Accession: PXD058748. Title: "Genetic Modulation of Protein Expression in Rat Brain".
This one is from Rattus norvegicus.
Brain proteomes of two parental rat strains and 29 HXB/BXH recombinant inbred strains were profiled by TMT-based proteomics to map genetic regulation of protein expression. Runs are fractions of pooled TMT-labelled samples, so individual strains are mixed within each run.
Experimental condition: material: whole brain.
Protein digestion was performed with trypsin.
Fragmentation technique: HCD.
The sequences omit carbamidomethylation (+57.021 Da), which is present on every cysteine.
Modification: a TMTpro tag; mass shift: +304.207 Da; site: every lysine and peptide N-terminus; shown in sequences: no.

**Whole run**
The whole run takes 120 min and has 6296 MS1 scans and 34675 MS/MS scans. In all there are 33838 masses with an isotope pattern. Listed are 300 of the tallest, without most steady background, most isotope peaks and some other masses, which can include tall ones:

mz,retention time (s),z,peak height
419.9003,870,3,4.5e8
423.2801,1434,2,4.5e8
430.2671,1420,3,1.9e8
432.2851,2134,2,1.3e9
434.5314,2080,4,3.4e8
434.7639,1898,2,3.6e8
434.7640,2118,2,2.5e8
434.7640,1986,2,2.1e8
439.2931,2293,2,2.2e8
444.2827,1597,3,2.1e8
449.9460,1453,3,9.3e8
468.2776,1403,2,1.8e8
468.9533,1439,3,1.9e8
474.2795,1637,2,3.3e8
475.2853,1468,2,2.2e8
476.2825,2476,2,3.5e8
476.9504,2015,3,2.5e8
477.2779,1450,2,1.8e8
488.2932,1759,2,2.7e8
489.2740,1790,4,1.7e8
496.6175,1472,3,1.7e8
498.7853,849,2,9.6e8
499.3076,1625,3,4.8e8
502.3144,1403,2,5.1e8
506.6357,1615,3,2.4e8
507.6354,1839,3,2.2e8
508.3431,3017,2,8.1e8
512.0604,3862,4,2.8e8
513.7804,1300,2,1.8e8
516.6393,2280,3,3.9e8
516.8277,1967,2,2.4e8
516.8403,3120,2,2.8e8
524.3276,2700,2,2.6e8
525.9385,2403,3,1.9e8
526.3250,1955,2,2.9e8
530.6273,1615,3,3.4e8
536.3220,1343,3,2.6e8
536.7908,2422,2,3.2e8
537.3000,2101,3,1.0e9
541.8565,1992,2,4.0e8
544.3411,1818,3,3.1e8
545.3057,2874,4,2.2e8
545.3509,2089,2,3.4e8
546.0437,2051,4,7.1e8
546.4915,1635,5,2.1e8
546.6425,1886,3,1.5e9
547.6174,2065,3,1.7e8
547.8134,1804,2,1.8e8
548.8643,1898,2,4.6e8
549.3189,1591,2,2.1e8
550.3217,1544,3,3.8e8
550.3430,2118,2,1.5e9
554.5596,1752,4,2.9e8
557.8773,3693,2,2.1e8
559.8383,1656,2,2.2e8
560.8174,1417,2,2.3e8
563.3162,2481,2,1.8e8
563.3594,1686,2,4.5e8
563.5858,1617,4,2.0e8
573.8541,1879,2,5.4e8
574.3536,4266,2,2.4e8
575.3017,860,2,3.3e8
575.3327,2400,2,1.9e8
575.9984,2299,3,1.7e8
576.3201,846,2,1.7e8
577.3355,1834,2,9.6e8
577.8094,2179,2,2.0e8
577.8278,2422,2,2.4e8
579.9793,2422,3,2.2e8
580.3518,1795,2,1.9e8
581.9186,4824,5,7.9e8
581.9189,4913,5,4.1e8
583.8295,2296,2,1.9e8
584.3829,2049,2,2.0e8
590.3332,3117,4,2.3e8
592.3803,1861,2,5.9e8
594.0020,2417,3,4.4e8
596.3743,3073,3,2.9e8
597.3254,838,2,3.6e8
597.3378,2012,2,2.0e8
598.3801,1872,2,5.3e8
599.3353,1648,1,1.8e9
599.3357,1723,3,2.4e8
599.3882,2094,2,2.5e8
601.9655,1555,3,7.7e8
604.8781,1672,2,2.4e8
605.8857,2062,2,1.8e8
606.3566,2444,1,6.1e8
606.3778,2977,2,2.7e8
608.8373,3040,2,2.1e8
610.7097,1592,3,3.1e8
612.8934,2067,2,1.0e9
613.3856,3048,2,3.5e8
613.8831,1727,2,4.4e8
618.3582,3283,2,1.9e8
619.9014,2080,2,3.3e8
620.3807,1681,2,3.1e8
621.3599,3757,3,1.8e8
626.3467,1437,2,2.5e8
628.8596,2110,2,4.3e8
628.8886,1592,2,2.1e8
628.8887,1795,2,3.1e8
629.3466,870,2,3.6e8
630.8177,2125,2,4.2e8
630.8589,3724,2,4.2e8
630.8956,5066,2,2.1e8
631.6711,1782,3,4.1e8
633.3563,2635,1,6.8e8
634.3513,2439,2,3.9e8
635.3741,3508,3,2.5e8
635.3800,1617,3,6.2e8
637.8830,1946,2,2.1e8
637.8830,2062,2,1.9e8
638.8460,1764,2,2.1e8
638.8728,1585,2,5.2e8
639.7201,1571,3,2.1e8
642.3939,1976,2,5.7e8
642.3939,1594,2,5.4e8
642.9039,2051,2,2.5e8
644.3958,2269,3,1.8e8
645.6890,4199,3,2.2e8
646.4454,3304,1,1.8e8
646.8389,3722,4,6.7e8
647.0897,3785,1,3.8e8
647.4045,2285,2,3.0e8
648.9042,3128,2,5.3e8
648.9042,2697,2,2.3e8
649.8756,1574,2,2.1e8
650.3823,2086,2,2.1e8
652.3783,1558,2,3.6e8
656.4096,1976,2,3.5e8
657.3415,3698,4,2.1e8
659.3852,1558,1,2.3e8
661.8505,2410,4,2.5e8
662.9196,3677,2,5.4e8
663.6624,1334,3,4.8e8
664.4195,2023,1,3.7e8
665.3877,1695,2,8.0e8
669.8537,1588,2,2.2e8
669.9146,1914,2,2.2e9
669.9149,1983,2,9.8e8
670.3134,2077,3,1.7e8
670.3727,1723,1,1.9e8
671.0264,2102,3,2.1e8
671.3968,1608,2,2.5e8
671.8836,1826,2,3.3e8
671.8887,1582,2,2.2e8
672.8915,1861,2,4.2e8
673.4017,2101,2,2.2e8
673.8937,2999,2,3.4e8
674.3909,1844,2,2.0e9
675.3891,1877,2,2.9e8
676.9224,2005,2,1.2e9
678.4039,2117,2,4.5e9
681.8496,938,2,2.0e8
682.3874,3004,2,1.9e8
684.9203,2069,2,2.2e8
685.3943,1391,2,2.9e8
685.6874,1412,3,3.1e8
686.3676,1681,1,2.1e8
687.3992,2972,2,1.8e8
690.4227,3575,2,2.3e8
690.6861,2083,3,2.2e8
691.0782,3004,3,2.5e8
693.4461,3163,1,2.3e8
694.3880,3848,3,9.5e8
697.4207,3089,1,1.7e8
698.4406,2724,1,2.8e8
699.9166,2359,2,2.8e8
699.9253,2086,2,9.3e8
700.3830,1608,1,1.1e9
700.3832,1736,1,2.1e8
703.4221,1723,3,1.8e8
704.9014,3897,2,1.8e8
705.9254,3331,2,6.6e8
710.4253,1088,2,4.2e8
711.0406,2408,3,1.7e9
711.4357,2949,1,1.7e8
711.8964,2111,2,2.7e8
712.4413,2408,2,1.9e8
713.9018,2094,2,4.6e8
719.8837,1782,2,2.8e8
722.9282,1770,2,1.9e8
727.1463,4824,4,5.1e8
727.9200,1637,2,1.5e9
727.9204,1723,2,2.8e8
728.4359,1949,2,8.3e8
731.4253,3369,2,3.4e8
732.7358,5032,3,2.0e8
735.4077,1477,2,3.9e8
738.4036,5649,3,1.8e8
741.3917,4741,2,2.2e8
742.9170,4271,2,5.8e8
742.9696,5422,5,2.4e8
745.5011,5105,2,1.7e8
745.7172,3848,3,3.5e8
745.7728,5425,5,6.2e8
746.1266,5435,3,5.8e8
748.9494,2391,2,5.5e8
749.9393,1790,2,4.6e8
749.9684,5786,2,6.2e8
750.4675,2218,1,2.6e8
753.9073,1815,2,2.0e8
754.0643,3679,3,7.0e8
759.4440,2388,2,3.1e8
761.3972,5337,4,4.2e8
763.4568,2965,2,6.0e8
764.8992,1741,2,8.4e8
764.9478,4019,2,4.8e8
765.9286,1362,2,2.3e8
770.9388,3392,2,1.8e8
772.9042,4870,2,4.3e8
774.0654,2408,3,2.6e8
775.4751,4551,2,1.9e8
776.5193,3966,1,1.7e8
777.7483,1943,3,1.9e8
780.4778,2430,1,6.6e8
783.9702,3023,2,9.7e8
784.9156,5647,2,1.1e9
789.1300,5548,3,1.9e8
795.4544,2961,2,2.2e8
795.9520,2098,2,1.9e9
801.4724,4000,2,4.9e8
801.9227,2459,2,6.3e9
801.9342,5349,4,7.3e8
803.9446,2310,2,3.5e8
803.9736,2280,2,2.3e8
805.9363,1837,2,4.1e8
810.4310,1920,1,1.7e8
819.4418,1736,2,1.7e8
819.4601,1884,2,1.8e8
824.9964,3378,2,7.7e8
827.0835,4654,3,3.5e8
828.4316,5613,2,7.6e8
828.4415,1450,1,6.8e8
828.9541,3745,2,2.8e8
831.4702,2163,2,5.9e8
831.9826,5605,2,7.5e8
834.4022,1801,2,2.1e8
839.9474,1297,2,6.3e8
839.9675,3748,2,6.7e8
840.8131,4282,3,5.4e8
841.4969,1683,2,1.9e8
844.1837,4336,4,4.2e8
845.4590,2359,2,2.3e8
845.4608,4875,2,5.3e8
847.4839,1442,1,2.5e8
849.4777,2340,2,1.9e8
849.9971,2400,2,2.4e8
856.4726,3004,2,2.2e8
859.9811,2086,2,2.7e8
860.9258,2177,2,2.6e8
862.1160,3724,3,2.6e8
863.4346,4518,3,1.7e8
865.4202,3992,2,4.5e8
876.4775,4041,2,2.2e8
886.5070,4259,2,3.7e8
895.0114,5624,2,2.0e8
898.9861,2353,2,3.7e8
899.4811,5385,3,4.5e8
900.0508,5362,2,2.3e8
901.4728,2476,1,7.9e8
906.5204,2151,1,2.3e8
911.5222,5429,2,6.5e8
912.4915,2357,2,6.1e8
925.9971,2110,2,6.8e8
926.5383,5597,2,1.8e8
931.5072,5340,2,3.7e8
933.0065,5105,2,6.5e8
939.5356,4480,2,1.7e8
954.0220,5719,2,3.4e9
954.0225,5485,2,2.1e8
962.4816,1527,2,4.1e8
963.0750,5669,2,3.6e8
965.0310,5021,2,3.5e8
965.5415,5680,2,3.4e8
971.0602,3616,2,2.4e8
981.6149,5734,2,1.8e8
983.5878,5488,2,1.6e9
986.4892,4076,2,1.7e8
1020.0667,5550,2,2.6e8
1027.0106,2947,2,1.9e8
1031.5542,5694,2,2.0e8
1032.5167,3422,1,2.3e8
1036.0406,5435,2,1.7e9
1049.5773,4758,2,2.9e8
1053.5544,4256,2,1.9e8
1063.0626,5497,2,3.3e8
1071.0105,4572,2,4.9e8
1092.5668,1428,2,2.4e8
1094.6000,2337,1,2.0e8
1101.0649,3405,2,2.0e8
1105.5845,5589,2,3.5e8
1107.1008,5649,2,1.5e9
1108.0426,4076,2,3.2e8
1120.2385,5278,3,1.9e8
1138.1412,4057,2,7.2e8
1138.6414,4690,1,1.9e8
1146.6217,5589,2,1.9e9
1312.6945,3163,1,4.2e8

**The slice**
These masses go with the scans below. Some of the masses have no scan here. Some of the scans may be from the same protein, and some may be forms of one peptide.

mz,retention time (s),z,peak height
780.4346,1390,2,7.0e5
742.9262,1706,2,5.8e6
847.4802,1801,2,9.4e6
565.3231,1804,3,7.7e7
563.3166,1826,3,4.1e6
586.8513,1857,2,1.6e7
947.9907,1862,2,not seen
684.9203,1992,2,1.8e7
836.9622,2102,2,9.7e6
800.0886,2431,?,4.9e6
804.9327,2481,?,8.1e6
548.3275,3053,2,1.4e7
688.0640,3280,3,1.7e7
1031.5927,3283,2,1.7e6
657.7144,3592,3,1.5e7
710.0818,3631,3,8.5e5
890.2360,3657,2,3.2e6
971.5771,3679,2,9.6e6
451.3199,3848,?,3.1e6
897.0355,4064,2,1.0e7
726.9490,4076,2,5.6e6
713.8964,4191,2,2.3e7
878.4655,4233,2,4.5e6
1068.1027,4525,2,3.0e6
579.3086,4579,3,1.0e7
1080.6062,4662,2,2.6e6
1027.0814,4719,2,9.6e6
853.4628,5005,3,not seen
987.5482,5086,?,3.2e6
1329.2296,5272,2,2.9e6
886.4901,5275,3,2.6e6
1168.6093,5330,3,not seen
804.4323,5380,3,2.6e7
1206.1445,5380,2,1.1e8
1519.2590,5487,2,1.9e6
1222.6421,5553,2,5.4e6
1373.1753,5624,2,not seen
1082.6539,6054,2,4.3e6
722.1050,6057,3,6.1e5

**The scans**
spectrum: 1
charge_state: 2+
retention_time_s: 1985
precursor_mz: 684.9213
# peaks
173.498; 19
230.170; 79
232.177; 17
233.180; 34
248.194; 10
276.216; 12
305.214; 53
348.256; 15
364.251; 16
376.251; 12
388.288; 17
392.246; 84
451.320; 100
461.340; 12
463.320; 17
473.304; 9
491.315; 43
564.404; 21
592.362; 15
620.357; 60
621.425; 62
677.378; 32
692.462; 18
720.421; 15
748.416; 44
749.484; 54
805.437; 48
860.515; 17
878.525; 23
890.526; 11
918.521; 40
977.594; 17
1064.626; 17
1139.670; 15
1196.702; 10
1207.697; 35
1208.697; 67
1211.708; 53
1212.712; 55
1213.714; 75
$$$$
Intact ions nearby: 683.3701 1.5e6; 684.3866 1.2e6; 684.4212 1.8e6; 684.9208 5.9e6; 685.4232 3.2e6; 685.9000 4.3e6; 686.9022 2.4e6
Proposed peptide: SVEGAGLK
Conf.: confident
Protein: Family with sequence similarity 171, member A2 (Fam171a2, D3ZT47)
Labelled peaks:
305.214 → whole tag
364.251 → a1
392.246 → b1
451.320 → y1
463.320 → a2
473.304 → b2-H2O
491.315 → b2
564.404 → y2
592.362 → a3
620.357 → b3
621.425 → y3
677.378 → b4
692.462 → y4
720.421 → a5
748.416 → b5
749.484 → y5
805.437 → b6
860.515 → y6-H2O
878.525 → y6
890.526 → a7
918.521 → b7
977.594 → y7

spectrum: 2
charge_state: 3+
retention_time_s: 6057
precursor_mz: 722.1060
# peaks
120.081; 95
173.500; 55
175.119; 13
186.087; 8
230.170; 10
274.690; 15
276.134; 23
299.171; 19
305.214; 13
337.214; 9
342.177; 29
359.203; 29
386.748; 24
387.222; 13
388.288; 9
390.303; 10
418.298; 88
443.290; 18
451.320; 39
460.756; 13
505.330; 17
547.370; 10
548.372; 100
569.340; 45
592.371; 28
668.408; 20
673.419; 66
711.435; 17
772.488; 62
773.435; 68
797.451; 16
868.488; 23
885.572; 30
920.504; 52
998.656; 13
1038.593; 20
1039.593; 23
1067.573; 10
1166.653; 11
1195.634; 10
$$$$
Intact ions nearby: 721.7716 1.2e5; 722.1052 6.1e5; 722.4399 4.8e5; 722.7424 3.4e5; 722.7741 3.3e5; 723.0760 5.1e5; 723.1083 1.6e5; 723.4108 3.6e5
Proposed peptide: LSPAVLLQGLAEVPIPSR
Conf.: confident
Protein: Sodium-driven chloride bicarbonate exchanger (Slc4a10, Q80ZA5)
Labelled peaks:
175.119 → y1
186.087 → int. QG
299.171 → int. LQG
305.214 → whole tag
342.177 → y3-NH3
359.203 → y3
390.303 → a1
418.298 → b1
505.330 → b2
569.340 → y5
668.408 → y6
673.419 → b4
772.488 → b5
797.451 → y7
868.488 → y8
885.572 → b6
998.656 → b7
1038.593 → y10
1039.593 → y10 isotope
1166.653 → y11

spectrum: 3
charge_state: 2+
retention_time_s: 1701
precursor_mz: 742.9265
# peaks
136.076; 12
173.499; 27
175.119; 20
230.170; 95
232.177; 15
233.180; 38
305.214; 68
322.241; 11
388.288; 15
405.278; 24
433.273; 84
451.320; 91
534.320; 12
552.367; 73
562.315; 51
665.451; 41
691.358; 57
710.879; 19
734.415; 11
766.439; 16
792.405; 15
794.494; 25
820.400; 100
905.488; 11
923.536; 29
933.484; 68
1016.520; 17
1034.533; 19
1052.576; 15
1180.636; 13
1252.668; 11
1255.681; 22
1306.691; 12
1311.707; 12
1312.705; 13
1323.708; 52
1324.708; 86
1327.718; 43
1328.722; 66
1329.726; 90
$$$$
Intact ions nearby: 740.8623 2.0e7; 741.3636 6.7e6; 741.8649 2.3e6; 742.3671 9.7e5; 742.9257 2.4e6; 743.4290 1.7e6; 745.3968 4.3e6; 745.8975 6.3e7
Proposed peptide: QEEELTK
Conf.: tentative
Other contenders: QEEEITK (tentative)
I/L variants: identical fragment masses.
Protein: UBX domain-containing protein 4 (Ubxn4, Q5HZY0)
Labelled peaks (top candidate):
305.214 → whole tag
405.278 → a1
433.273 → b1
451.320 → y1
534.320 → a2
552.367 → y2
562.315 → b2
665.451 → y3
691.358 → b3
734.415 → precursor-NH3++
792.405 → a4
794.494 → y4
820.400 → b4
905.488 → a5
923.536 → y5
933.484 → b5
1016.520 → b6-H2O
1034.533 → b6
1052.576 → y6

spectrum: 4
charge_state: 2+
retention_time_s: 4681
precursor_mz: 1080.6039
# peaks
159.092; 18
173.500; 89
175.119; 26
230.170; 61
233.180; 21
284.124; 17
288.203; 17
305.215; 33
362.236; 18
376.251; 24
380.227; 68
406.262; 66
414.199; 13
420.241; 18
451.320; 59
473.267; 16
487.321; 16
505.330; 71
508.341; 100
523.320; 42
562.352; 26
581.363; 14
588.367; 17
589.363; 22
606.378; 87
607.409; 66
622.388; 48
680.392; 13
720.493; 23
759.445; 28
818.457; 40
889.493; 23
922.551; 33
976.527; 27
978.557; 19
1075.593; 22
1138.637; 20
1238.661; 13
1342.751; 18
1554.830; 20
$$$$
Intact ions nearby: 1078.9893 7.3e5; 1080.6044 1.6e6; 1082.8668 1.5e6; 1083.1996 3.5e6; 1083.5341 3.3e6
Proposed peptide: TVTPDASVYSDIVGK
Conf.: confident
Protein: TBC1 domain family member 24 (Tbc1d24, A0A0G2K5B0)
Labelled peaks:
284.124 → int. PDA
305.215 → whole tag
406.262 → b1
451.320 → y1
487.321 → b2-H2O
505.330 → b2
508.341 → y2
588.367 → b3-H2O
606.378 → b3
607.409 → y3
720.493 → y4
818.457 → b5
889.493 → b6
922.551 → y6
976.527 → b7
1075.593 → b8
1238.661 → b9
1342.751 → y10
1554.830 → y12

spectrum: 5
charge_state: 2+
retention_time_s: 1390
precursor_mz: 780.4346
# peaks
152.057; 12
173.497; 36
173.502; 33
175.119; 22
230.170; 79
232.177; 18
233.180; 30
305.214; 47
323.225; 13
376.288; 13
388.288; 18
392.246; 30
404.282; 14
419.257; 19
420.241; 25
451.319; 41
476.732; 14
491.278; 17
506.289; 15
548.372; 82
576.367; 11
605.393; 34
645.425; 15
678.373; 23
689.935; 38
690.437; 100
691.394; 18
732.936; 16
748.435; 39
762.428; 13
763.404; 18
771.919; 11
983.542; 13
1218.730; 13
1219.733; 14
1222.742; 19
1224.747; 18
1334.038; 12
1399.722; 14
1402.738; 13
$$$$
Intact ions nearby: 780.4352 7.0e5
Proposed peptide: NSATYNGPK
Conf.: confident
Protein: Transcription initiation factor TFIID subunit (Taf1, A0A8I6A7M0)
Labelled peaks:
305.214 → whole tag
419.257 → b1
451.319 → y1
506.289 → b2
548.372 → y2
605.393 → y3
678.373 → b4
771.919 → precursor-NH3++
983.542 → y6

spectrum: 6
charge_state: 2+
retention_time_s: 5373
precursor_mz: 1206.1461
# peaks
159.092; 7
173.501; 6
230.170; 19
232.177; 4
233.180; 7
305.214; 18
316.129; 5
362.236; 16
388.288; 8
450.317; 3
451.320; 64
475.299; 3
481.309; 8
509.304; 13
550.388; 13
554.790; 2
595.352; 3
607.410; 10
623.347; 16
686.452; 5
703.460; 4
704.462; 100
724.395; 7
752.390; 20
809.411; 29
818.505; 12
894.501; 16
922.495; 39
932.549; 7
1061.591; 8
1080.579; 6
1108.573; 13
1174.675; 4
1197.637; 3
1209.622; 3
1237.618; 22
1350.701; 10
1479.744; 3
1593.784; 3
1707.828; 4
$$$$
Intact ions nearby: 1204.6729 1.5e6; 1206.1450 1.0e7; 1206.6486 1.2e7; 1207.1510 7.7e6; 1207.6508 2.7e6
Proposed peptide: GFNEGLWEIENNPGVK
Conf.: confident
Protein: Hepatoma-derived growth factor-related protein 3 (Hdgfl3, Q923W4)
Labelled peaks:
159.092 → immonium W
305.214 → whole tag
316.129 → int. WE
362.236 → b1
451.320 → y1
481.309 → a2
509.304 → b2
550.388 → y2
595.352 → a3
607.410 → y3
623.347 → b3
686.452 → y4-H2O
704.462 → y4
724.395 → a4
752.390 → b4
809.411 → b5
818.505 → y5
894.501 → a6
922.495 → b6
932.549 → y6
1061.591 → y7
1080.579 → a7
1108.573 → b7
1174.675 → y8
1197.637 → precursor-NH3++
1209.622 → a8
1237.618 → b8
1350.701 → b9
1479.744 → b10
1593.784 → b11
1707.828 → b12

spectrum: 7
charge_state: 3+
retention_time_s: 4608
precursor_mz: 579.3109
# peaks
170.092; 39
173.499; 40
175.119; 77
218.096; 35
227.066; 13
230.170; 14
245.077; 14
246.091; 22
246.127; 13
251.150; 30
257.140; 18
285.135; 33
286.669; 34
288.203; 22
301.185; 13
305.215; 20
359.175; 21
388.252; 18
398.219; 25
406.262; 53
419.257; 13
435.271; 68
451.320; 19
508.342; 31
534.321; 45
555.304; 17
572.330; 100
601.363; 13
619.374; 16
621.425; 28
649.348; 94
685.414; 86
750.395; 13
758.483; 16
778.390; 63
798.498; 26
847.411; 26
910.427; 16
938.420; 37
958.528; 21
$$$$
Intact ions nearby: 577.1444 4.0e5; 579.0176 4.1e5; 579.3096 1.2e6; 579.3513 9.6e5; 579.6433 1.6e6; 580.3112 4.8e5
Proposed peptide: TQDECILHFLR
Conf.: confident
Protein: SWI/SNF related, matrix associated, actin dependent regulator of chromatin, subfamily c, member 2 (Smarcc2, D4A510)
Labelled peaks:
175.119 → y1
227.066 → int. DE-H2O
245.077 → int. DE
251.150 → int. LH
257.140 → int. HF-CO
285.135 → int. HF
286.669 → y4++
288.203 → y2
305.215 → whole tag
398.219 → int. LHF
406.262 → b1
435.271 → y3
534.321 → b2
555.304 → y4-NH3
572.330 → y4
649.348 → b3
685.414 → y5
750.395 → a4
778.390 → b4
798.498 → y6
910.427 → a5
938.420 → b5
958.528 → y7

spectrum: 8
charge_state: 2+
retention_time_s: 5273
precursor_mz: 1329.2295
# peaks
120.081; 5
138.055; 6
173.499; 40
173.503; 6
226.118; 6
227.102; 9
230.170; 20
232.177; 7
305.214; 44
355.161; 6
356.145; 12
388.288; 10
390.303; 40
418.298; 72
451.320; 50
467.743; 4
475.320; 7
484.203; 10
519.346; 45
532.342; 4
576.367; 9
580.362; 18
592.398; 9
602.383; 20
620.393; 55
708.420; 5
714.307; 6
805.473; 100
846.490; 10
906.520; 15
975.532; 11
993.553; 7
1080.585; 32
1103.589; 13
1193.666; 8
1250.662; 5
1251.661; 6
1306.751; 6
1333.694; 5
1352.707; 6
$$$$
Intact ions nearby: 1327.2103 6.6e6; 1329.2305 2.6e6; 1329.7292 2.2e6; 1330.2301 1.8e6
Proposed peptide: ITTPEEQFTLISSTPQEK
Conf.: confident
Protein: Alsin (Als2, P0C5Y8)
Labelled peaks:
120.081 → immonium F
226.118 → int. PQ
227.102 → int. PE
305.214 → whole tag
355.161 → int. PQE
356.145 → int. PEE
390.303 → a1
418.298 → b1
451.320 → y1
484.203 → int. PEEQ
519.346 → b2
580.362 → y2
592.398 → a3
602.383 → b3-H2O
620.393 → b3
708.420 → y3
805.473 → y4
846.490 → b5
906.520 → y5
975.532 → b6
993.553 → y6
1080.585 → y7
1103.589 → b7
1193.666 → y8
1250.662 → b8
1251.661 → b8 isotope
1306.751 → y9
1333.694 → b9-H2O

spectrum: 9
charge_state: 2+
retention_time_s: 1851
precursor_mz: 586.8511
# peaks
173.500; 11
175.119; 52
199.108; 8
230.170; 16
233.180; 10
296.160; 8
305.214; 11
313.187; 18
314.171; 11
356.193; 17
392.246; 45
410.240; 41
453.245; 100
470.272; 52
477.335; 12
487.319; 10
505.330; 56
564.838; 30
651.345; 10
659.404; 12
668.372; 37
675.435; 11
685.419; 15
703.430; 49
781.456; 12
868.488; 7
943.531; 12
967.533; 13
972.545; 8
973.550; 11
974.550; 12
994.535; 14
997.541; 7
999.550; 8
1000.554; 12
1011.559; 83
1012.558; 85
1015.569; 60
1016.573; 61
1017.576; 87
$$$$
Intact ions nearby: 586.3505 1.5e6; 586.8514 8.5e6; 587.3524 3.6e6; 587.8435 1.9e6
Proposed peptide: SLPEPAVR
Conf.: doubtful
Protein: Matrix metallopeptidase 28 (Mmp28, A1EC81), if the peptide is right
Labelled peaks:
175.119 → y1
305.214 → whole tag
392.246 → b1
477.335 → a2
487.319 → b2-H2O
505.330 → b2
651.345 → y6-NH3
668.372 → y6
781.456 → y7

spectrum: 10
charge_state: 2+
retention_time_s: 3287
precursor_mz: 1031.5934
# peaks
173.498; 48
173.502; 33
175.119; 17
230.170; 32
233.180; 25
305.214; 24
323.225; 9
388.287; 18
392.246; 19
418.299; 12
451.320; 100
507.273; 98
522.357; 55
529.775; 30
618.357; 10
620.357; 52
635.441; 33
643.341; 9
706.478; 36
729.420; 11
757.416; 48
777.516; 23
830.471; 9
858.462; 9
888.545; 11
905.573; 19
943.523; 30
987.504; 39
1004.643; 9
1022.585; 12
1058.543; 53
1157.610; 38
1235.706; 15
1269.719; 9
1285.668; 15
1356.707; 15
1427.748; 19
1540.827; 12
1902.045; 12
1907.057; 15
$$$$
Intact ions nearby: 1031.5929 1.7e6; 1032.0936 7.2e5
Proposed peptide: SDIHTEAVQAALAK
Conf.: confident
Protein: Disco-interacting protein 2 homolog B (Dip2b, A0ABK0M0J6)
Labelled peaks:
305.214 → whole tag
392.246 → b1
451.320 → y1
507.273 → b2
522.357 → y2
529.775 → b7++
620.357 → b3
635.441 → y3
643.341 → b9++
706.478 → y4
729.420 → a4
757.416 → b4
777.516 → y5
830.471 → a5
858.462 → b5
888.545 → y6-NH3
905.573 → y6
987.504 → b6
1004.643 → y7
1022.585 → precursor-H2O++
1058.543 → b7
1157.610 → b8
1285.668 → b9
1356.707 → b10
1427.748 → b11
1540.827 → b12

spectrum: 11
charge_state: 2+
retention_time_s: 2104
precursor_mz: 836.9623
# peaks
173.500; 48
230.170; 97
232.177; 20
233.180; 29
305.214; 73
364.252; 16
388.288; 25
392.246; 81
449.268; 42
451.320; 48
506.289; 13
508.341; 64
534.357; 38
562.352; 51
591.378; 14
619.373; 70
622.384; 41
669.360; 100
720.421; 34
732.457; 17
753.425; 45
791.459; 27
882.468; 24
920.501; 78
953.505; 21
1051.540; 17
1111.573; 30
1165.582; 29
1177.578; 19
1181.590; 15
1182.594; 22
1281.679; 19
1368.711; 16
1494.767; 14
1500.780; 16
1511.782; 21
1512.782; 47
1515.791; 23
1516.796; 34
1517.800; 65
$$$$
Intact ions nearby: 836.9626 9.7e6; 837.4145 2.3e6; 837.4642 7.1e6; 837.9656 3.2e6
Proposed peptide: SGLGTAEMNGK
Conf.: confident
Protein: Influenza virus NS1A binding protein (Predicted), isoform CRA_b (Ivns1abp, A6ICS0)
Labelled peaks:
305.214 → whole tag
364.252 → a1
392.246 → b1
449.268 → b2
451.320 → y1
508.341 → y2
534.357 → a3
562.352 → b3
591.378 → a4
619.373 → b4
622.384 → y3
720.421 → b5
753.425 → y4
791.459 → b6
882.468 → y5
920.501 → b7
953.505 → y6
1051.540 → b8
1111.573 → y8
1165.582 → b9
1281.679 → y10

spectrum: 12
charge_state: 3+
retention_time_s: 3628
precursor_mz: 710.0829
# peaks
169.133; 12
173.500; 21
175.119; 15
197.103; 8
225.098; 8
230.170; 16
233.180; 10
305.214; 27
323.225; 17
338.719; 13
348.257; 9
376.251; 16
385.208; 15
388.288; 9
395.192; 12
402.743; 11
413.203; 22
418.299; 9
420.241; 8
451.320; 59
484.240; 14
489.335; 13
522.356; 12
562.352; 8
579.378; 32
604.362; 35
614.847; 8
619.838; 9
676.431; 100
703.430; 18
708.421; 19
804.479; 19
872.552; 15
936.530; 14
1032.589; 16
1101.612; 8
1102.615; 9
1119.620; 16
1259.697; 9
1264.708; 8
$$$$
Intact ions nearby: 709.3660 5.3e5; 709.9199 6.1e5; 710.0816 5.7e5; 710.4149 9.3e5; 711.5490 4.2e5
Proposed peptide: AIDVTIDSHPVPGAK
Conf.: confident
Protein: Sushi domain containing 5 (Predicted) (Susd5, A6I3N1)
Labelled peaks:
197.103 → int. SH-CO
225.098 → int. SH
305.214 → whole tag
338.719 → y4++
348.257 → a1
376.251 → b1
451.320 → y1
489.335 → b2
522.356 → y2
562.352 → y3-NH3
579.378 → y3
604.362 → b3
619.838 → b9-H2O++
676.431 → y4
703.430 → b4
804.479 → b5
872.552 → y6
1032.589 → b7
1101.612 → b8-H2O
1102.615 → b8-H2O isotope
1119.620 → b8

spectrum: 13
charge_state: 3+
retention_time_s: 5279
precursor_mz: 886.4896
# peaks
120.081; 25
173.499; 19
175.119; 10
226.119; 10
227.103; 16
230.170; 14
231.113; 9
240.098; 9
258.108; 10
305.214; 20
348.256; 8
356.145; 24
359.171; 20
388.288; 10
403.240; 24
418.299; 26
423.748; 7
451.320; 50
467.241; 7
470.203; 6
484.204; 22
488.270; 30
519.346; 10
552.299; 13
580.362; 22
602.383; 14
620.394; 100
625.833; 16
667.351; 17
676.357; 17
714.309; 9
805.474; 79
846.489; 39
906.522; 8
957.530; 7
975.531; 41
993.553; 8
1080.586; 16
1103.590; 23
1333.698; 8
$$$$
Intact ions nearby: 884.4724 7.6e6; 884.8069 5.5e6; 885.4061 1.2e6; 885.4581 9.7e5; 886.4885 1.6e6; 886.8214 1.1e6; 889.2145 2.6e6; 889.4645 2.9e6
The same neutral mass as scan 8, at another charge and at about the same time. Shared peaks include that scan's b6, b7, y1, y2, y4, y5, y6 and y7.
Proposed peptide: ITTPEEQFTLISSTPQEK
Conf.: confident
Protein: Alsin (Als2, P0C5Y8)
Labelled peaks:
120.081 → immonium F
226.119 → int. PQ
227.103 → int. PE
240.098 → int. EQ-H2O
258.108 → int. EQ
305.214 → whole tag
356.145 → int. PEE
403.240 → y4++
418.299 → b1
451.320 → y1
484.204 → int. PEEQ
519.346 → b2
580.362 → y2
602.383 → b3-H2O
620.394 → b3
805.474 → y4
846.489 → b5
906.522 → y5
975.531 → b6
993.553 → y6
1080.586 → y7
1103.590 → b7
1333.698 → b9-H2O

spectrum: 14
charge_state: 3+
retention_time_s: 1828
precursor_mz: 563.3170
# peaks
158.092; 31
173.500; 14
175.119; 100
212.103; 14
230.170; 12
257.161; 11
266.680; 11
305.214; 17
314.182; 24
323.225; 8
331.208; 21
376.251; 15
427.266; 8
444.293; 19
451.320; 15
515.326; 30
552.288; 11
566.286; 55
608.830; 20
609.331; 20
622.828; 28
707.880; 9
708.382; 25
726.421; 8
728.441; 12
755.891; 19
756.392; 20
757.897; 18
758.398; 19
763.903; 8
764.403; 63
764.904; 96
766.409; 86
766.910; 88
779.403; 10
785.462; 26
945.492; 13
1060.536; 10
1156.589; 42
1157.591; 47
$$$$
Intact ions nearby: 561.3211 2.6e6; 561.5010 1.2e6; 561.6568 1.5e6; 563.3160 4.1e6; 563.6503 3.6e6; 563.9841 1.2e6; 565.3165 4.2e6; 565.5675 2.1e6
Proposed peptide: ARPNCGGNLLGVR
Conf.: confident
Protein: Aggrecan core protein (Acan, P07897)
Labelled peaks:
158.092 → y1-NH3
175.119 → y1
212.103 → int. PN
257.161 → y2-NH3
266.680 → b2++
305.214 → whole tag
314.182 → y3-NH3
331.208 → y3
376.251 → b1
427.266 → y4-NH3
444.293 → y4
515.326 → b2-NH3
566.286 → b8++
622.828 → b9++
707.880 → b11++
726.421 → b4-NH3
728.441 → y7
785.462 → y8
945.492 → y9
1156.589 → y11
1157.591 → y11 isotope

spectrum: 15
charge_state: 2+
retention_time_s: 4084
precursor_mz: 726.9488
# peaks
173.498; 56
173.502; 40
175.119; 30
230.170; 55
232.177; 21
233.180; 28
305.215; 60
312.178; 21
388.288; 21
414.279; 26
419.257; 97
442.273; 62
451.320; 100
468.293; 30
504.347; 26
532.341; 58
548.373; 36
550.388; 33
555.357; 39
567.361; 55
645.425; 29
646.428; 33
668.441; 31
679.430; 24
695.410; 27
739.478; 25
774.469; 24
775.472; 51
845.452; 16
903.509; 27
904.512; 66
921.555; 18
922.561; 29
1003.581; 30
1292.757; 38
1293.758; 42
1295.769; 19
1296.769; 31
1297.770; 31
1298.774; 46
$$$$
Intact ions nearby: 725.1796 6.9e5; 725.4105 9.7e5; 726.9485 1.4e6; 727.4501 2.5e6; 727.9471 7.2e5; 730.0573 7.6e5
Proposed peptide: NILEEVK
Conf.: confident
Protein: Ribosomal protein S6 kinase beta-1 (Rps6kb1, P67999)
Labelled peaks:
305.215 → whole tag
419.257 → b1
451.320 → y1
504.347 → a2
532.341 → b2
550.388 → y2
645.425 → b3
679.430 → y3
774.469 → b4
903.509 → b5
921.555 → y5

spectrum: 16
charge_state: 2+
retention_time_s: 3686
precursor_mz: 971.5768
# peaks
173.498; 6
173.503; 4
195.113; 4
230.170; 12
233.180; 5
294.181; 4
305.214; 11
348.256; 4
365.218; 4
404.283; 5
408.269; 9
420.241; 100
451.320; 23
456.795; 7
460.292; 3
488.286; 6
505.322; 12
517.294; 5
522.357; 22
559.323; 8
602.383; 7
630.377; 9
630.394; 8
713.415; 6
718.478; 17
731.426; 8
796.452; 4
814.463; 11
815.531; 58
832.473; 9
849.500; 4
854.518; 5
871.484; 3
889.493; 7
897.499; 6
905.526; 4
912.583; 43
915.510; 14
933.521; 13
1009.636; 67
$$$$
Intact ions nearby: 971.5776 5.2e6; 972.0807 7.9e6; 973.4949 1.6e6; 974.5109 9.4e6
Proposed peptide: DPLTTTPPPPVAK
Conf.: confident
Protein: ArfGAP with SH3 domain, ankyrin repeat and PH domain 2 (Asap2, A0A8I6GLF1) (or a close relative)
Labelled peaks:
195.113 → int. PP
294.181 → int. PPV
305.214 → whole tag
365.218 → int. PPVA
420.241 → b1
451.320 → y1
456.795 → y6++
488.286 → int. PPPPV
505.322 → y7++
517.294 → b2
522.357 → y2
559.323 → int. PPPPVA
602.383 → a3
630.377 → b3
713.415 → b4-H2O
718.478 → y4
731.426 → b4
814.463 → b5-H2O
815.531 → y5
832.473 → b5
905.526 → a6
912.583 → y6
915.510 → b6-H2O
933.521 → b6
1009.636 → y7

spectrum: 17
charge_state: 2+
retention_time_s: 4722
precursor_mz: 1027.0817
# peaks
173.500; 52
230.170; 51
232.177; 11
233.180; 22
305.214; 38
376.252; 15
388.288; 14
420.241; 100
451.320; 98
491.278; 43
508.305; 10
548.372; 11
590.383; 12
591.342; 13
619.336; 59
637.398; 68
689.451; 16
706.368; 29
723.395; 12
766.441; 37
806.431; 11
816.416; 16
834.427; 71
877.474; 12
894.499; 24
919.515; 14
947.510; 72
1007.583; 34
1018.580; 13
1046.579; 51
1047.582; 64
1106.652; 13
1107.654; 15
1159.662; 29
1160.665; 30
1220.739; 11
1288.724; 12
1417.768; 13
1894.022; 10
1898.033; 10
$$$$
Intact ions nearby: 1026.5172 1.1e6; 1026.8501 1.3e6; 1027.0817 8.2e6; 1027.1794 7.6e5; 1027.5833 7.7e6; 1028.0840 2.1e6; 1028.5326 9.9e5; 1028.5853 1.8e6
Proposed peptide: DAQSQLVLQEWK
Conf.: confident
Protein: 5'-nucleotidase domain containing 3 (Nt5dc3, D3ZAI6)
Labelled peaks:
305.214 → whole tag
420.241 → b1
451.320 → y1
491.278 → b2
591.342 → a3
619.336 → b3
637.398 → y2
706.368 → b4
766.441 → y3
806.431 → a5
816.416 → b5-H2O
834.427 → b5
877.474 → y4-NH3
894.499 → y4
919.515 → a6
947.510 → b6
1007.583 → y5
1018.580 → a7
1046.579 → b7
1047.582 → b7 isotope
1106.652 → y6
1107.654 → y6 isotope
1159.662 → b8
1160.665 → b8 isotope

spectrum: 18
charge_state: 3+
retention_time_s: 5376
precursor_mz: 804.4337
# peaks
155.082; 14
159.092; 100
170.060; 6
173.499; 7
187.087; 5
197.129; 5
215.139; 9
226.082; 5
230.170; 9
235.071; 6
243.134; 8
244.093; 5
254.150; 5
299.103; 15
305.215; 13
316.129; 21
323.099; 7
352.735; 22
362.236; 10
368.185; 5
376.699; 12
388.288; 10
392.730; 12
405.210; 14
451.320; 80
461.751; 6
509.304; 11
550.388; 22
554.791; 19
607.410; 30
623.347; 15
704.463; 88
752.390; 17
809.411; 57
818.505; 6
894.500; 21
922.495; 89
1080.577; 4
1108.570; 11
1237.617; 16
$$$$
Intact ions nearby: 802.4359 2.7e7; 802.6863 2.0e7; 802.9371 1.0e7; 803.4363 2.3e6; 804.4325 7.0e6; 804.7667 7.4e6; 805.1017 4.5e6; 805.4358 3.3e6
The same neutral mass as scan 6, in a different charge state and at about the same time. The peaks in common include that scan's b6, b7, b8, y1, y2, y3, y4 and y5.
Proposed peptide: GFNEGLWEIENNPGVK
Conf.: confident
Protein: Hepatoma-derived growth factor-related protein 3 (Hdgfl3, Q923W4)
Labelled peaks:
155.082 → int. PG
159.092 → immonium W
215.139 → int. EI-CO
226.082 → int. NE-H2O
243.134 → int. EI
244.093 → int. NE
254.150 → int. PGV
305.215 → whole tag
316.129 → int. WE
352.735 → y4++
362.236 → b1
451.320 → y1
509.304 → b2
550.388 → y2
607.410 → y3
623.347 → b3
704.463 → y4
752.390 → b4
809.411 → b5
818.505 → y5
894.500 → a6
922.495 → b6
1080.577 → a7
1108.570 → b7
1237.617 → b8

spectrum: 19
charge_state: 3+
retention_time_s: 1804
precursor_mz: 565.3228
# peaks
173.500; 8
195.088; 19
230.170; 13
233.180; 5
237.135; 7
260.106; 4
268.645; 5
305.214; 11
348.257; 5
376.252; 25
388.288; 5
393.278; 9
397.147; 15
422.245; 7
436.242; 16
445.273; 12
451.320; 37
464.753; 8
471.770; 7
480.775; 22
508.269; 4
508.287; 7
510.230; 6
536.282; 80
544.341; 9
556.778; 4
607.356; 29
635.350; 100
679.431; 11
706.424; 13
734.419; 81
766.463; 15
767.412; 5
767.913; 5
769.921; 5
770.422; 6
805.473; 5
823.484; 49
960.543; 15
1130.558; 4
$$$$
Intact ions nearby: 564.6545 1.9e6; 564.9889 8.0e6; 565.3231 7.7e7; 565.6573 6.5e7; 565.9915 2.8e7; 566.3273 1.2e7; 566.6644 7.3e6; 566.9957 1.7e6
Proposed peptide: ACVVHGSDLK
Conf.: confident
Protein: Sodium/potassium-transporting ATPase subunit alpha-1 (Atp1a1, P06685) (or a close relative)
Labelled peaks:
195.088 → int. HG
237.135 → int. VH
260.106 → int. CV
305.214 → whole tag
348.257 → a1
376.252 → b1
397.147 → int. HGSD
436.242 → b5++
451.320 → y1
464.753 → b6++
471.770 → y6-H2O++
480.775 → y6++
508.269 → b7++
508.287 → a2
536.282 → b2
556.778 → b8-H2O++
607.356 → a3
635.350 → b3
679.431 → y3
706.424 → a4
734.419 → b4
766.463 → y4
805.473 → y5-H2O
823.484 → y5
960.543 → y6
1130.558 → b8

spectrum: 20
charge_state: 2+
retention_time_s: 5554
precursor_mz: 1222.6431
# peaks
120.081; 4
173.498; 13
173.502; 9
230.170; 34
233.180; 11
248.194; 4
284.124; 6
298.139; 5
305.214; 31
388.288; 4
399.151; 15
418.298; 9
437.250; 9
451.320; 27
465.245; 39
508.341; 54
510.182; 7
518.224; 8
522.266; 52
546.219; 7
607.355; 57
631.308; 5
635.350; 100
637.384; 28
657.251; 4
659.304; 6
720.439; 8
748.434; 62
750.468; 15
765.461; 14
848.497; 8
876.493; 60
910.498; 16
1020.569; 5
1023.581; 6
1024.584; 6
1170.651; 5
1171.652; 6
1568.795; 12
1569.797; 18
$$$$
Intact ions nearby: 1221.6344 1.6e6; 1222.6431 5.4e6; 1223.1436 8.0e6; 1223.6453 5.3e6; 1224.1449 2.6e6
Proposed peptide: CGIIQPGEDFLCLEGK
Conf.: confident
Protein: Plasma membrane calcium-transporting ATPase 3 (Atp2b3, Q64568)
Labelled peaks:
120.081 → immonium F
284.124 → int. PGE
305.214 → whole tag
399.151 → int. PGED
437.250 → a1
451.320 → y1
465.245 → b1
508.341 → y2
522.266 → b2
546.219 → int. PGEDF
607.355 → a3
635.350 → b3
637.384 → y3
659.304 → int. PGEDFL
720.439 → a4
748.434 → b4
750.468 → y4
848.497 → a5
876.493 → b5
910.498 → y5
1023.581 → y6
1024.584 → y6 isotope
1170.651 → y7
1171.652 → y7 isotope
1568.795 → y11
1569.797 → y11 isotope

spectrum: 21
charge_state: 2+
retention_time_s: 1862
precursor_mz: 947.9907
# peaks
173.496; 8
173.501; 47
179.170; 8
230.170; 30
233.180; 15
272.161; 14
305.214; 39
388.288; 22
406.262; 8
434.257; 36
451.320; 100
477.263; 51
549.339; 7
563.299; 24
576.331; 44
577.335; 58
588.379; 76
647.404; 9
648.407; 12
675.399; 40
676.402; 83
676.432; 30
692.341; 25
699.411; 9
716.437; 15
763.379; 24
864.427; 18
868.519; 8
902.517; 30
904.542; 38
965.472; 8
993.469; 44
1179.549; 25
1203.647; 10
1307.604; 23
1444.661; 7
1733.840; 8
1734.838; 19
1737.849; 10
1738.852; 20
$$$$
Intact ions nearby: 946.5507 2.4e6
Proposed peptide: EEEATEWQHK
Conf.: confident
Protein: Radixin (Rdx, Q5PQK5)
Labelled peaks:
305.214 → whole tag
406.262 → a1
434.257 → b1
451.320 → y1
563.299 → b2
588.379 → y2
692.341 → b3
699.411 → y3-NH3
716.437 → y3
763.379 → b4
864.427 → b5
902.517 → y4
965.472 → a6
993.469 → b6
1179.549 → b7
1203.647 → y7
1307.604 → b8
1444.661 → b9

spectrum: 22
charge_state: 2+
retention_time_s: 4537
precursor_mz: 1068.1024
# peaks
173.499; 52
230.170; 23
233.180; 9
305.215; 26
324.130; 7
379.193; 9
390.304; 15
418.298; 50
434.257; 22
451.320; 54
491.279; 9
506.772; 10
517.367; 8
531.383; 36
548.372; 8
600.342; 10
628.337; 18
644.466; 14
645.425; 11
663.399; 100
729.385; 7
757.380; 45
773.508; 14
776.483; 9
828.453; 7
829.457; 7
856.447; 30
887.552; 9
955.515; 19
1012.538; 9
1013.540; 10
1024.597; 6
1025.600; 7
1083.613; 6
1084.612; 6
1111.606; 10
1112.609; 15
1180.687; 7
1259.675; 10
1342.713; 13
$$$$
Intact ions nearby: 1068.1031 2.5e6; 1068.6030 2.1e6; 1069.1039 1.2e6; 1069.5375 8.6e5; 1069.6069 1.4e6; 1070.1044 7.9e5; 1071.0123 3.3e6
Proposed peptide: EGHEVVGVFTIPDK
Conf.: confident
Protein: Cytosolic 10-formyltetrahydrofolate dehydrogenase (Aldh1l1, P28037)
Labelled peaks:
305.215 → whole tag
324.130 → int. GHE
434.257 → b1
451.320 → y1
491.279 → b2
506.772 → b7++
600.342 → a3
628.337 → b3
663.399 → y3
729.385 → a4
757.380 → b4
776.483 → y4
828.453 → a5
829.457 → a5 isotope
856.447 → b5
955.515 → b6
1012.538 → b7
1013.540 → b7 isotope
1024.597 → y6
1025.600 → y6 isotope
1083.613 → a8
1084.612 → a8 isotope
1111.606 → b8
1180.687 → y8

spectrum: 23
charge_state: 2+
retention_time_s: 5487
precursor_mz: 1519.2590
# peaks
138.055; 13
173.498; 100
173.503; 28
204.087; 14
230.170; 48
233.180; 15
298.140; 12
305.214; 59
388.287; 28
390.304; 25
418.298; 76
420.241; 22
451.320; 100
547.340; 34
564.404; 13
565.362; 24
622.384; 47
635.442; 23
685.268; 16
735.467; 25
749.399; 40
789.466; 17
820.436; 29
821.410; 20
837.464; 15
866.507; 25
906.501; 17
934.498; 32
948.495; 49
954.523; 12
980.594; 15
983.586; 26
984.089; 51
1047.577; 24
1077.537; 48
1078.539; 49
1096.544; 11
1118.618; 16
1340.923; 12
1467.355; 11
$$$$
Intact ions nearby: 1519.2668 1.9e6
Proposed peptide: IESDAQEPAEPEDDLDIMLGNK
Conf.: confident
Protein: Eukaryotic translation initiation factor 2 subunit 2 (Eif2s2, A6KI11)
Labelled peaks:
298.140 → int. EPA
305.214 → whole tag
390.304 → a1
418.298 → b1
451.320 → y1
547.340 → b2
565.362 → y2
622.384 → y3
685.268 → int. PEDDLD
735.467 → y4
749.399 → b4
820.436 → b5
866.507 → y5
948.495 → b6
1077.537 → b7
1078.539 → b7 isotope

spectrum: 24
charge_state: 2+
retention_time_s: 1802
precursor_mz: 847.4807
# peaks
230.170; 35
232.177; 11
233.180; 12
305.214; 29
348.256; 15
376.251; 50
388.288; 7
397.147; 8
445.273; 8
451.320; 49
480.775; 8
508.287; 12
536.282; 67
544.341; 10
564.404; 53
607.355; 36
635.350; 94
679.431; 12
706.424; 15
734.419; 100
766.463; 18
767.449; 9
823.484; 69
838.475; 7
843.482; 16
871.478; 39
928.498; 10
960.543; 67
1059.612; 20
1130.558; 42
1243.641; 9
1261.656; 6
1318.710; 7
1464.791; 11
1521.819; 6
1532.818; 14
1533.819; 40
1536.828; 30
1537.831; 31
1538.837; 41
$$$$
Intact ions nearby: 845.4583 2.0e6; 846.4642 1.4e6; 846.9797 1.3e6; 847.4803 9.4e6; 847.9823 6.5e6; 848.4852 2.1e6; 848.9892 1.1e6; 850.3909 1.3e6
The same neutral mass as scan 19, at another charge and at about the same time. The peaks in common include that scan's b4, b8, y1, y3, y4, y5, y6 and y6++.
Proposed peptide: ACVVHGSDLK
Conf.: confident
Protein: Sodium/potassium-transporting ATPase subunit alpha-1 (Atp1a1, P06685) (or a close relative)
Labelled peaks:
305.214 → whole tag
348.256 → a1
376.251 → b1
397.147 → int. HGSD
451.320 → y1
480.775 → y6++
508.287 → a2
536.282 → b2
564.404 → y2
607.355 → a3
635.350 → b3
679.431 → y3
706.424 → a4
734.419 → b4
766.463 → y4
823.484 → y5
838.475 → precursor-H2O++
843.482 → a5
871.478 → b5
928.498 → b6
960.543 → y6
1059.612 → y7
1130.558 → b8
1243.641 → b9
1318.710 → y9

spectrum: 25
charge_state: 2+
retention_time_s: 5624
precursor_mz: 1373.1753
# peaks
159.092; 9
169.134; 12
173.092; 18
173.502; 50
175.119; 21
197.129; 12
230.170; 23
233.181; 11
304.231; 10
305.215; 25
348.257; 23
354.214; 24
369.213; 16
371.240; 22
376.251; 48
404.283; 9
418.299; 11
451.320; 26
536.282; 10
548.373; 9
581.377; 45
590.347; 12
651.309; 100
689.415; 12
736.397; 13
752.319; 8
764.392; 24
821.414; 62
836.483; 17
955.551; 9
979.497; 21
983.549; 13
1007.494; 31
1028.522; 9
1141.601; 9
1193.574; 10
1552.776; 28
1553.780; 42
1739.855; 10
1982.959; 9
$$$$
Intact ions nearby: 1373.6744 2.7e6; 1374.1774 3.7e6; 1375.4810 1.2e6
Proposed peptide: ACDLGWWPNAELTGCEPIPVR
Conf.: confident
Protein: Metabotropic glutamate receptor 1 (Grm1, P23385)
Labelled peaks:
159.092 → immonium W
169.134 → int. PV-CO
175.119 → y1
197.129 → int. PV
305.215 → whole tag
348.257 → a1
354.214 → y3-NH3
371.240 → y3
376.251 → b1
536.282 → b2
581.377 → y5
651.309 → b3
736.397 → a4
764.392 → b4
821.414 → b5
979.497 → a6
1007.494 → b6
1028.522 → y9
1141.601 → y10
1193.574 → b7
1552.776 → y14
1553.780 → y14 isotope

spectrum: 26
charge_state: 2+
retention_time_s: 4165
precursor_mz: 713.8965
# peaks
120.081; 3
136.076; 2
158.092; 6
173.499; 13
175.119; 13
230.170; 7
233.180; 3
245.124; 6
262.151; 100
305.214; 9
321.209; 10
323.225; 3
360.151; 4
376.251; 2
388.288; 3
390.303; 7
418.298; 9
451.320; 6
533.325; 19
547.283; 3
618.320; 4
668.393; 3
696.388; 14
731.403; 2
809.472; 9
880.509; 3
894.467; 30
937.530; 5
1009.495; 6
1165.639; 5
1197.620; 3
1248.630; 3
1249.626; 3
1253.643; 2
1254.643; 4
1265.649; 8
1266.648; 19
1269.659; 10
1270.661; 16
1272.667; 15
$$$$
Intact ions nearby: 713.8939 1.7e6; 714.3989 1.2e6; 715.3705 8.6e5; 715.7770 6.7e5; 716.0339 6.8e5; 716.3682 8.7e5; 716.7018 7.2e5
Proposed peptide: IDYIAGLDSR
Conf.: confident
Protein: Adenine phosphoribosyltransferase (Aprt, P36972)
Labelled peaks:
136.076 → immonium Y
158.092 → y1-NH3
175.119 → y1
245.124 → y2-NH3
262.151 → y2
305.214 → whole tag
360.151 → y3-NH3
390.303 → a1
418.298 → b1
533.325 → b2
547.283 → y5
618.320 → y6
668.393 → a3
696.388 → b3
731.403 → y7
809.472 → b4
880.509 → b5
894.467 → y8
937.530 → b6
1009.495 → y9
1165.639 → b8

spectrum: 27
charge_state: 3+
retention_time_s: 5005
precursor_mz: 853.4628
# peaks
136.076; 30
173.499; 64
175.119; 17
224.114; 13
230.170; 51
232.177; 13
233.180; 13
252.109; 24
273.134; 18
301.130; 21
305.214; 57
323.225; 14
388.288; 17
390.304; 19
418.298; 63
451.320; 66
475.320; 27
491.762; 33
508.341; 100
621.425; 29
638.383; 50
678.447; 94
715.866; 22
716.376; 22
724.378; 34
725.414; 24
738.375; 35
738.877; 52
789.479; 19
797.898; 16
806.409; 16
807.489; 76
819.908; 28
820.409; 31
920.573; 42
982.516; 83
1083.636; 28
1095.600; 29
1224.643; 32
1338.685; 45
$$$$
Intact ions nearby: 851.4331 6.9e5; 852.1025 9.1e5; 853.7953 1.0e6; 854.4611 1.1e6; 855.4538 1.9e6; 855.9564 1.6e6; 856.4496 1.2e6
Proposed peptide: LGYSQEIENHYIEGLGK
Conf.: confident
Protein: NACHT and WD repeat domain containing 2 (Nwd2, A0A0G2JZT1)
Labelled peaks:
136.076 → immonium Y
224.114 → int. NH-CO
252.109 → int. NH
273.134 → int. HY-CO
301.130 → int. HY
305.214 → whole tag
390.304 → a1
418.298 → b1
451.320 → y1
475.320 → b2
508.341 → y2
621.425 → y3
638.383 → b3
678.447 → y4
725.414 → b4
738.375 → b10++
738.877 → b10++ isotope
789.479 → y5-H2O
807.489 → y5
819.908 → b11++
820.409 → b11++ isotope
920.573 → y6
982.516 → b6
1083.636 → y7
1095.600 → b7
1224.643 → b8
1338.685 → b9

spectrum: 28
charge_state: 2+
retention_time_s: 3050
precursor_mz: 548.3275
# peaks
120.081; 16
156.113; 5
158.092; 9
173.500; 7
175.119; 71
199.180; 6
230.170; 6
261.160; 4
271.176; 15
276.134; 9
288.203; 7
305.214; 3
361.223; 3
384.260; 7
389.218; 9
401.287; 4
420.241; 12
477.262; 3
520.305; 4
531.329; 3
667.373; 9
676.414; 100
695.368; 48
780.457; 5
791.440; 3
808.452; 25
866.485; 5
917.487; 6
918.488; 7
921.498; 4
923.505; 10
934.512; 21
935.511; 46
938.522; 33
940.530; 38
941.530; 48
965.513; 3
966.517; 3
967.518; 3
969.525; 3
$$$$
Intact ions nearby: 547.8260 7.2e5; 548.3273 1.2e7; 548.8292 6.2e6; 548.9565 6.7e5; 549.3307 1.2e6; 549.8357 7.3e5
Proposed peptide: DGAFLIR
Conf.: tentative
Other contenders: DGAFLLR (tentative)
I/L variants: identical fragment masses.
Protein: Growth factor receptor-bound protein 2 (Grb2, P62994) (or a close relative)
Labelled peaks (top candidate):
120.081 → immonium F
158.092 → y1-NH3
175.119 → y1
261.160 → int. FL
271.176 → y2-NH3
276.134 → int. GAF
288.203 → y2
305.214 → whole tag
384.260 → y3-NH3
389.218 → int. GAFL
401.287 → y3
420.241 → b1
477.262 → b2
520.305 → a3
531.329 → y4-NH3
667.373 → a4
676.414 → y6
695.368 → b4
780.457 → a5
808.452 → b5

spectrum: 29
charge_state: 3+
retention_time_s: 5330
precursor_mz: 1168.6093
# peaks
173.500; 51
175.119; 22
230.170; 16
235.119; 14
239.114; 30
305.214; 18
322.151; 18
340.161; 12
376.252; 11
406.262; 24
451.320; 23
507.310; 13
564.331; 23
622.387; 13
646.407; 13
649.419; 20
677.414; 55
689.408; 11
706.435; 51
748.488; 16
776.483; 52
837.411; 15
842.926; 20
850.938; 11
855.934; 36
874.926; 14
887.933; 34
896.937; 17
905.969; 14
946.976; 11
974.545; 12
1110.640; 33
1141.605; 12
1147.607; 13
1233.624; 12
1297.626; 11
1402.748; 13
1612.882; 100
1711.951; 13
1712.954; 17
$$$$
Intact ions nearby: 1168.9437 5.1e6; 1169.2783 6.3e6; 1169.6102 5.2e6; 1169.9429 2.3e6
Proposed peptide: TTGIVM[+15.9949]DSGDGVTHTVPIYEGYALPHAILR
Conf.: fairly confident
Protein: Actin, cytoplasmic 2 (Actg1, P63259) (or a close relative)
Labelled peaks:
175.119 → y1
235.119 → int. PH
239.114 → int. TH
305.214 → whole tag
322.151 → int. THT-H2O
340.161 → int. THT
406.262 → b1
507.310 → b2
564.331 → b3
649.419 → a4
677.414 → b4
689.408 → y6-NH3
706.435 → y6
748.488 → a5
776.483 → b5
837.411 → b14-H2O++
887.933 → b15-H2O++
896.937 → b15++
974.545 → b7-CH4SO
1110.640 → y10
1233.624 → b10-CH4SO
1297.626 → b10
1402.748 → y12
1612.882 → y14
1711.951 → y15
1712.954 → y15 isotope

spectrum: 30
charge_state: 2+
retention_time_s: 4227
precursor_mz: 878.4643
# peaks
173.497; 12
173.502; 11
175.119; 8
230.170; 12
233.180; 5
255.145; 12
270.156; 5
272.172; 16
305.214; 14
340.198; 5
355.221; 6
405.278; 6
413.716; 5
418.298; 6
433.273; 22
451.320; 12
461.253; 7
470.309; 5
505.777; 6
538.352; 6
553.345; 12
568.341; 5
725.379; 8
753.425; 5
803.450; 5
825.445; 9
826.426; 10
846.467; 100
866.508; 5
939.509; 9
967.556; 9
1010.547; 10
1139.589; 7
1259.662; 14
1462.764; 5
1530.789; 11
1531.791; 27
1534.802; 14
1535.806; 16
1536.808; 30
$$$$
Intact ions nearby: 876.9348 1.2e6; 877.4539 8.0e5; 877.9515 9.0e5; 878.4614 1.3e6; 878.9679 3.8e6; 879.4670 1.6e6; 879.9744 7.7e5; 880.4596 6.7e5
Proposed peptide: QYETLAEM[+15.9949]VVPR
Conf.: confident
Protein: V-type proton ATPase subunit C 1 (Atp6v1c1, Q5FVI6)
Labelled peaks:
175.119 → y1
255.145 → y2-NH3
272.172 → y2
305.214 → whole tag
405.278 → a1
433.273 → b1
470.309 → y4
553.345 → y5-CH4SO
568.341 → a2
725.379 → b3
753.425 → y7-CH4SO
826.426 → b4
846.467 → precursor-CH4SO++
866.508 → y8-CH4SO
939.509 → b5
967.556 → y9-CH4SO
1010.547 → b6
1139.589 → b7
1259.662 → y11-CH4SO

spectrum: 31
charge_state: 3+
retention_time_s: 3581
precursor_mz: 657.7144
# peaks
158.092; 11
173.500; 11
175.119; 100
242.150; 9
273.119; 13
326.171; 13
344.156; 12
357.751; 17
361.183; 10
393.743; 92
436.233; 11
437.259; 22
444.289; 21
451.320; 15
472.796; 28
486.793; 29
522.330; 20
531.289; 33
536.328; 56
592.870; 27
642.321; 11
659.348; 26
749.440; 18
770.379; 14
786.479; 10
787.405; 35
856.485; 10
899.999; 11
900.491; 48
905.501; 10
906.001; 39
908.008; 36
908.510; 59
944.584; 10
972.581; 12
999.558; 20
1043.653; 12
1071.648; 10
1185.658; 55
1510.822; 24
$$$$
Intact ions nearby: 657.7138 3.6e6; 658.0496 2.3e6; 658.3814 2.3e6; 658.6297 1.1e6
Proposed peptide: RPLDSVVLQQGLADR
Conf.: confident
Protein: Mitochondrial chaperone BCS1 (Bcs1l, A6JVV4)
Labelled peaks:
158.092 → y1-NH3
175.119 → y1
242.150 → int. LQ
273.119 → y2-NH3
326.171 → int. PLD
344.156 → y3-NH3
361.183 → y3
393.743 → b4++
437.259 → b5++
486.793 → b6++
531.289 → y5
536.328 → b7++
592.870 → b8++
642.321 → y6-NH3
659.348 → y6
749.440 → b11++
770.379 → y7-NH3
786.479 → b4
787.405 → y7
856.485 → b5-NH3
900.491 → y8
944.584 → a6
972.581 → b6
999.558 → y9
1043.653 → a7
1071.648 → b7
1185.658 → y11
1510.822 → y14

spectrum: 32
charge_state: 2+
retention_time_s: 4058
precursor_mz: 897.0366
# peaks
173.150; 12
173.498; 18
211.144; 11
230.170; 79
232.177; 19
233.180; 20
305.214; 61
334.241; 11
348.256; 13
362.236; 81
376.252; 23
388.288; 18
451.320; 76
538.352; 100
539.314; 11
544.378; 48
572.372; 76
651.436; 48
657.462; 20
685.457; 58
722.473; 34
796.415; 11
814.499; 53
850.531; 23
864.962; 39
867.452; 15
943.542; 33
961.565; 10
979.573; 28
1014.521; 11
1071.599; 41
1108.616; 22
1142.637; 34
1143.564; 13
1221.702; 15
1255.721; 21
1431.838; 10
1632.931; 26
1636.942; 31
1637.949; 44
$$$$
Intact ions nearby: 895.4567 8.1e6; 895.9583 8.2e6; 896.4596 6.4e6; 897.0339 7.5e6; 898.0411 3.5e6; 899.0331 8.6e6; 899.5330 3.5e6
Proposed peptide: GPLLEEQALSK
Conf.: confident
Protein: Family with sequence similarity 98, member B (Fam98b, D4AE02)
Labelled peaks:
211.144 → int. PL
305.214 → whole tag
334.241 → a1
362.236 → b1
451.320 → y1
538.352 → y2
544.378 → a3
572.372 → b3
651.436 → y3
657.462 → a4
685.457 → b4
722.473 → y4
814.499 → b5
850.531 → y5
943.542 → b6
961.565 → y6-H2O
979.573 → y6
1071.599 → b7
1108.616 → y7
1142.637 → b8
1221.702 → y8
1255.721 → b9
1431.838 → y10

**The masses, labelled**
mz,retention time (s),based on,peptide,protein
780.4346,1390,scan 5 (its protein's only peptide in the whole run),NSATYNGPK,Taf1 (rests on one peptide)
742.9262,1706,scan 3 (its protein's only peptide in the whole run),QEEELTK (I or L uncertain),Ubxn4 (rests on one peptide)
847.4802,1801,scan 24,ACVVHGSDLK,Atp1a1 (or a close relative)
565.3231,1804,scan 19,ACVVHGSDLK,Atp1a1 (or a close relative)
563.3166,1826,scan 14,ARPNCGGNLLGVR,Acan
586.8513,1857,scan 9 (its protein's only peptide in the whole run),SLPEPAVR (only a guess),"Mmp28, if the peptide is right (rests on one peptide)"
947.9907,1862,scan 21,EEEATEWQHK,Rdx
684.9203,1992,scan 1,SVEGAGLK,Fam171a2
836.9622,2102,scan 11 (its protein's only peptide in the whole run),SGLGTAEMNGK,Ivns1abp (rests on one peptide)
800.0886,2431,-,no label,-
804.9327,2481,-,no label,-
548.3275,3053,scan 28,DGAFLIR (I or L uncertain),Grb2 (or a close relative)
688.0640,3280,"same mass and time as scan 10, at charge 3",SDIHTEAVQAALAK,Dip2b
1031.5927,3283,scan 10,SDIHTEAVQAALAK,Dip2b
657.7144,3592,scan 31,RPLDSVVLQQGLADR,Bcs1l
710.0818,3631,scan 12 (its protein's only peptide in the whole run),AIDVTIDSHPVPGAK,Susd5 (rests on one peptide)
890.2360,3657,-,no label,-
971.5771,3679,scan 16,DPLTTTPPPPVAK,Asap2 (or a close relative)
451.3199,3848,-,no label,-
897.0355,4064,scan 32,GPLLEEQALSK,Fam98b
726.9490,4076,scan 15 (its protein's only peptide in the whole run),NILEEVK,Rps6kb1 (rests on one peptide)
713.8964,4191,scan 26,IDYIAGLDSR,Aprt
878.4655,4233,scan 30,QYETLAEM[+15.9949]VVPR,Atp6v1c1
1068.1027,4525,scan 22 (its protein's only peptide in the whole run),EGHEVVGVFTIPDK,Aldh1l1 (rests on one peptide)
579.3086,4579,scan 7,TQDECILHFLR,Smarcc2
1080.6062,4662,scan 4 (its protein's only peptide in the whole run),TVTPDASVYSDIVGK,Tbc1d24 (rests on one peptide)
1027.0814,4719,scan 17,DAQSQLVLQEWK,Nt5dc3
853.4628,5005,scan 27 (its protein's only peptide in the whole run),LGYSQEIENHYIEGLGK,Nwd2 (rests on one peptide)
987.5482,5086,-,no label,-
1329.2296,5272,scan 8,ITTPEEQFTLISSTPQEK,Als2
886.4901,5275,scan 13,ITTPEEQFTLISSTPQEK,Als2
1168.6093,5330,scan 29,TTGIVM[+15.9949]DSGDGVTHTVPIYEGYALPHAILR,Actg1 (or a close relative)
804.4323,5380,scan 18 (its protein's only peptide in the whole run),GFNEGLWEIENNPGVK,Hdgfl3 (rests on one peptide)
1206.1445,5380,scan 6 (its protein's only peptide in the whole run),GFNEGLWEIENNPGVK,Hdgfl3 (rests on one peptide)
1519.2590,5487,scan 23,IESDAQEPAEPEDDLDIMLGNK,Eif2s2
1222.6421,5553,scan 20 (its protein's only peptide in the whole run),CGIIQPGEDFLCLEGK,Atp2b3 (rests on one peptide)
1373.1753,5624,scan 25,ACDLGWWPNAELTGCEPIPVR,Grm1
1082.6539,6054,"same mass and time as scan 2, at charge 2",LSPAVLLQGLAEVPIPSR,Slc4a10
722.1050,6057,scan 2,LSPAVLLQGLAEVPIPSR,Slc4a10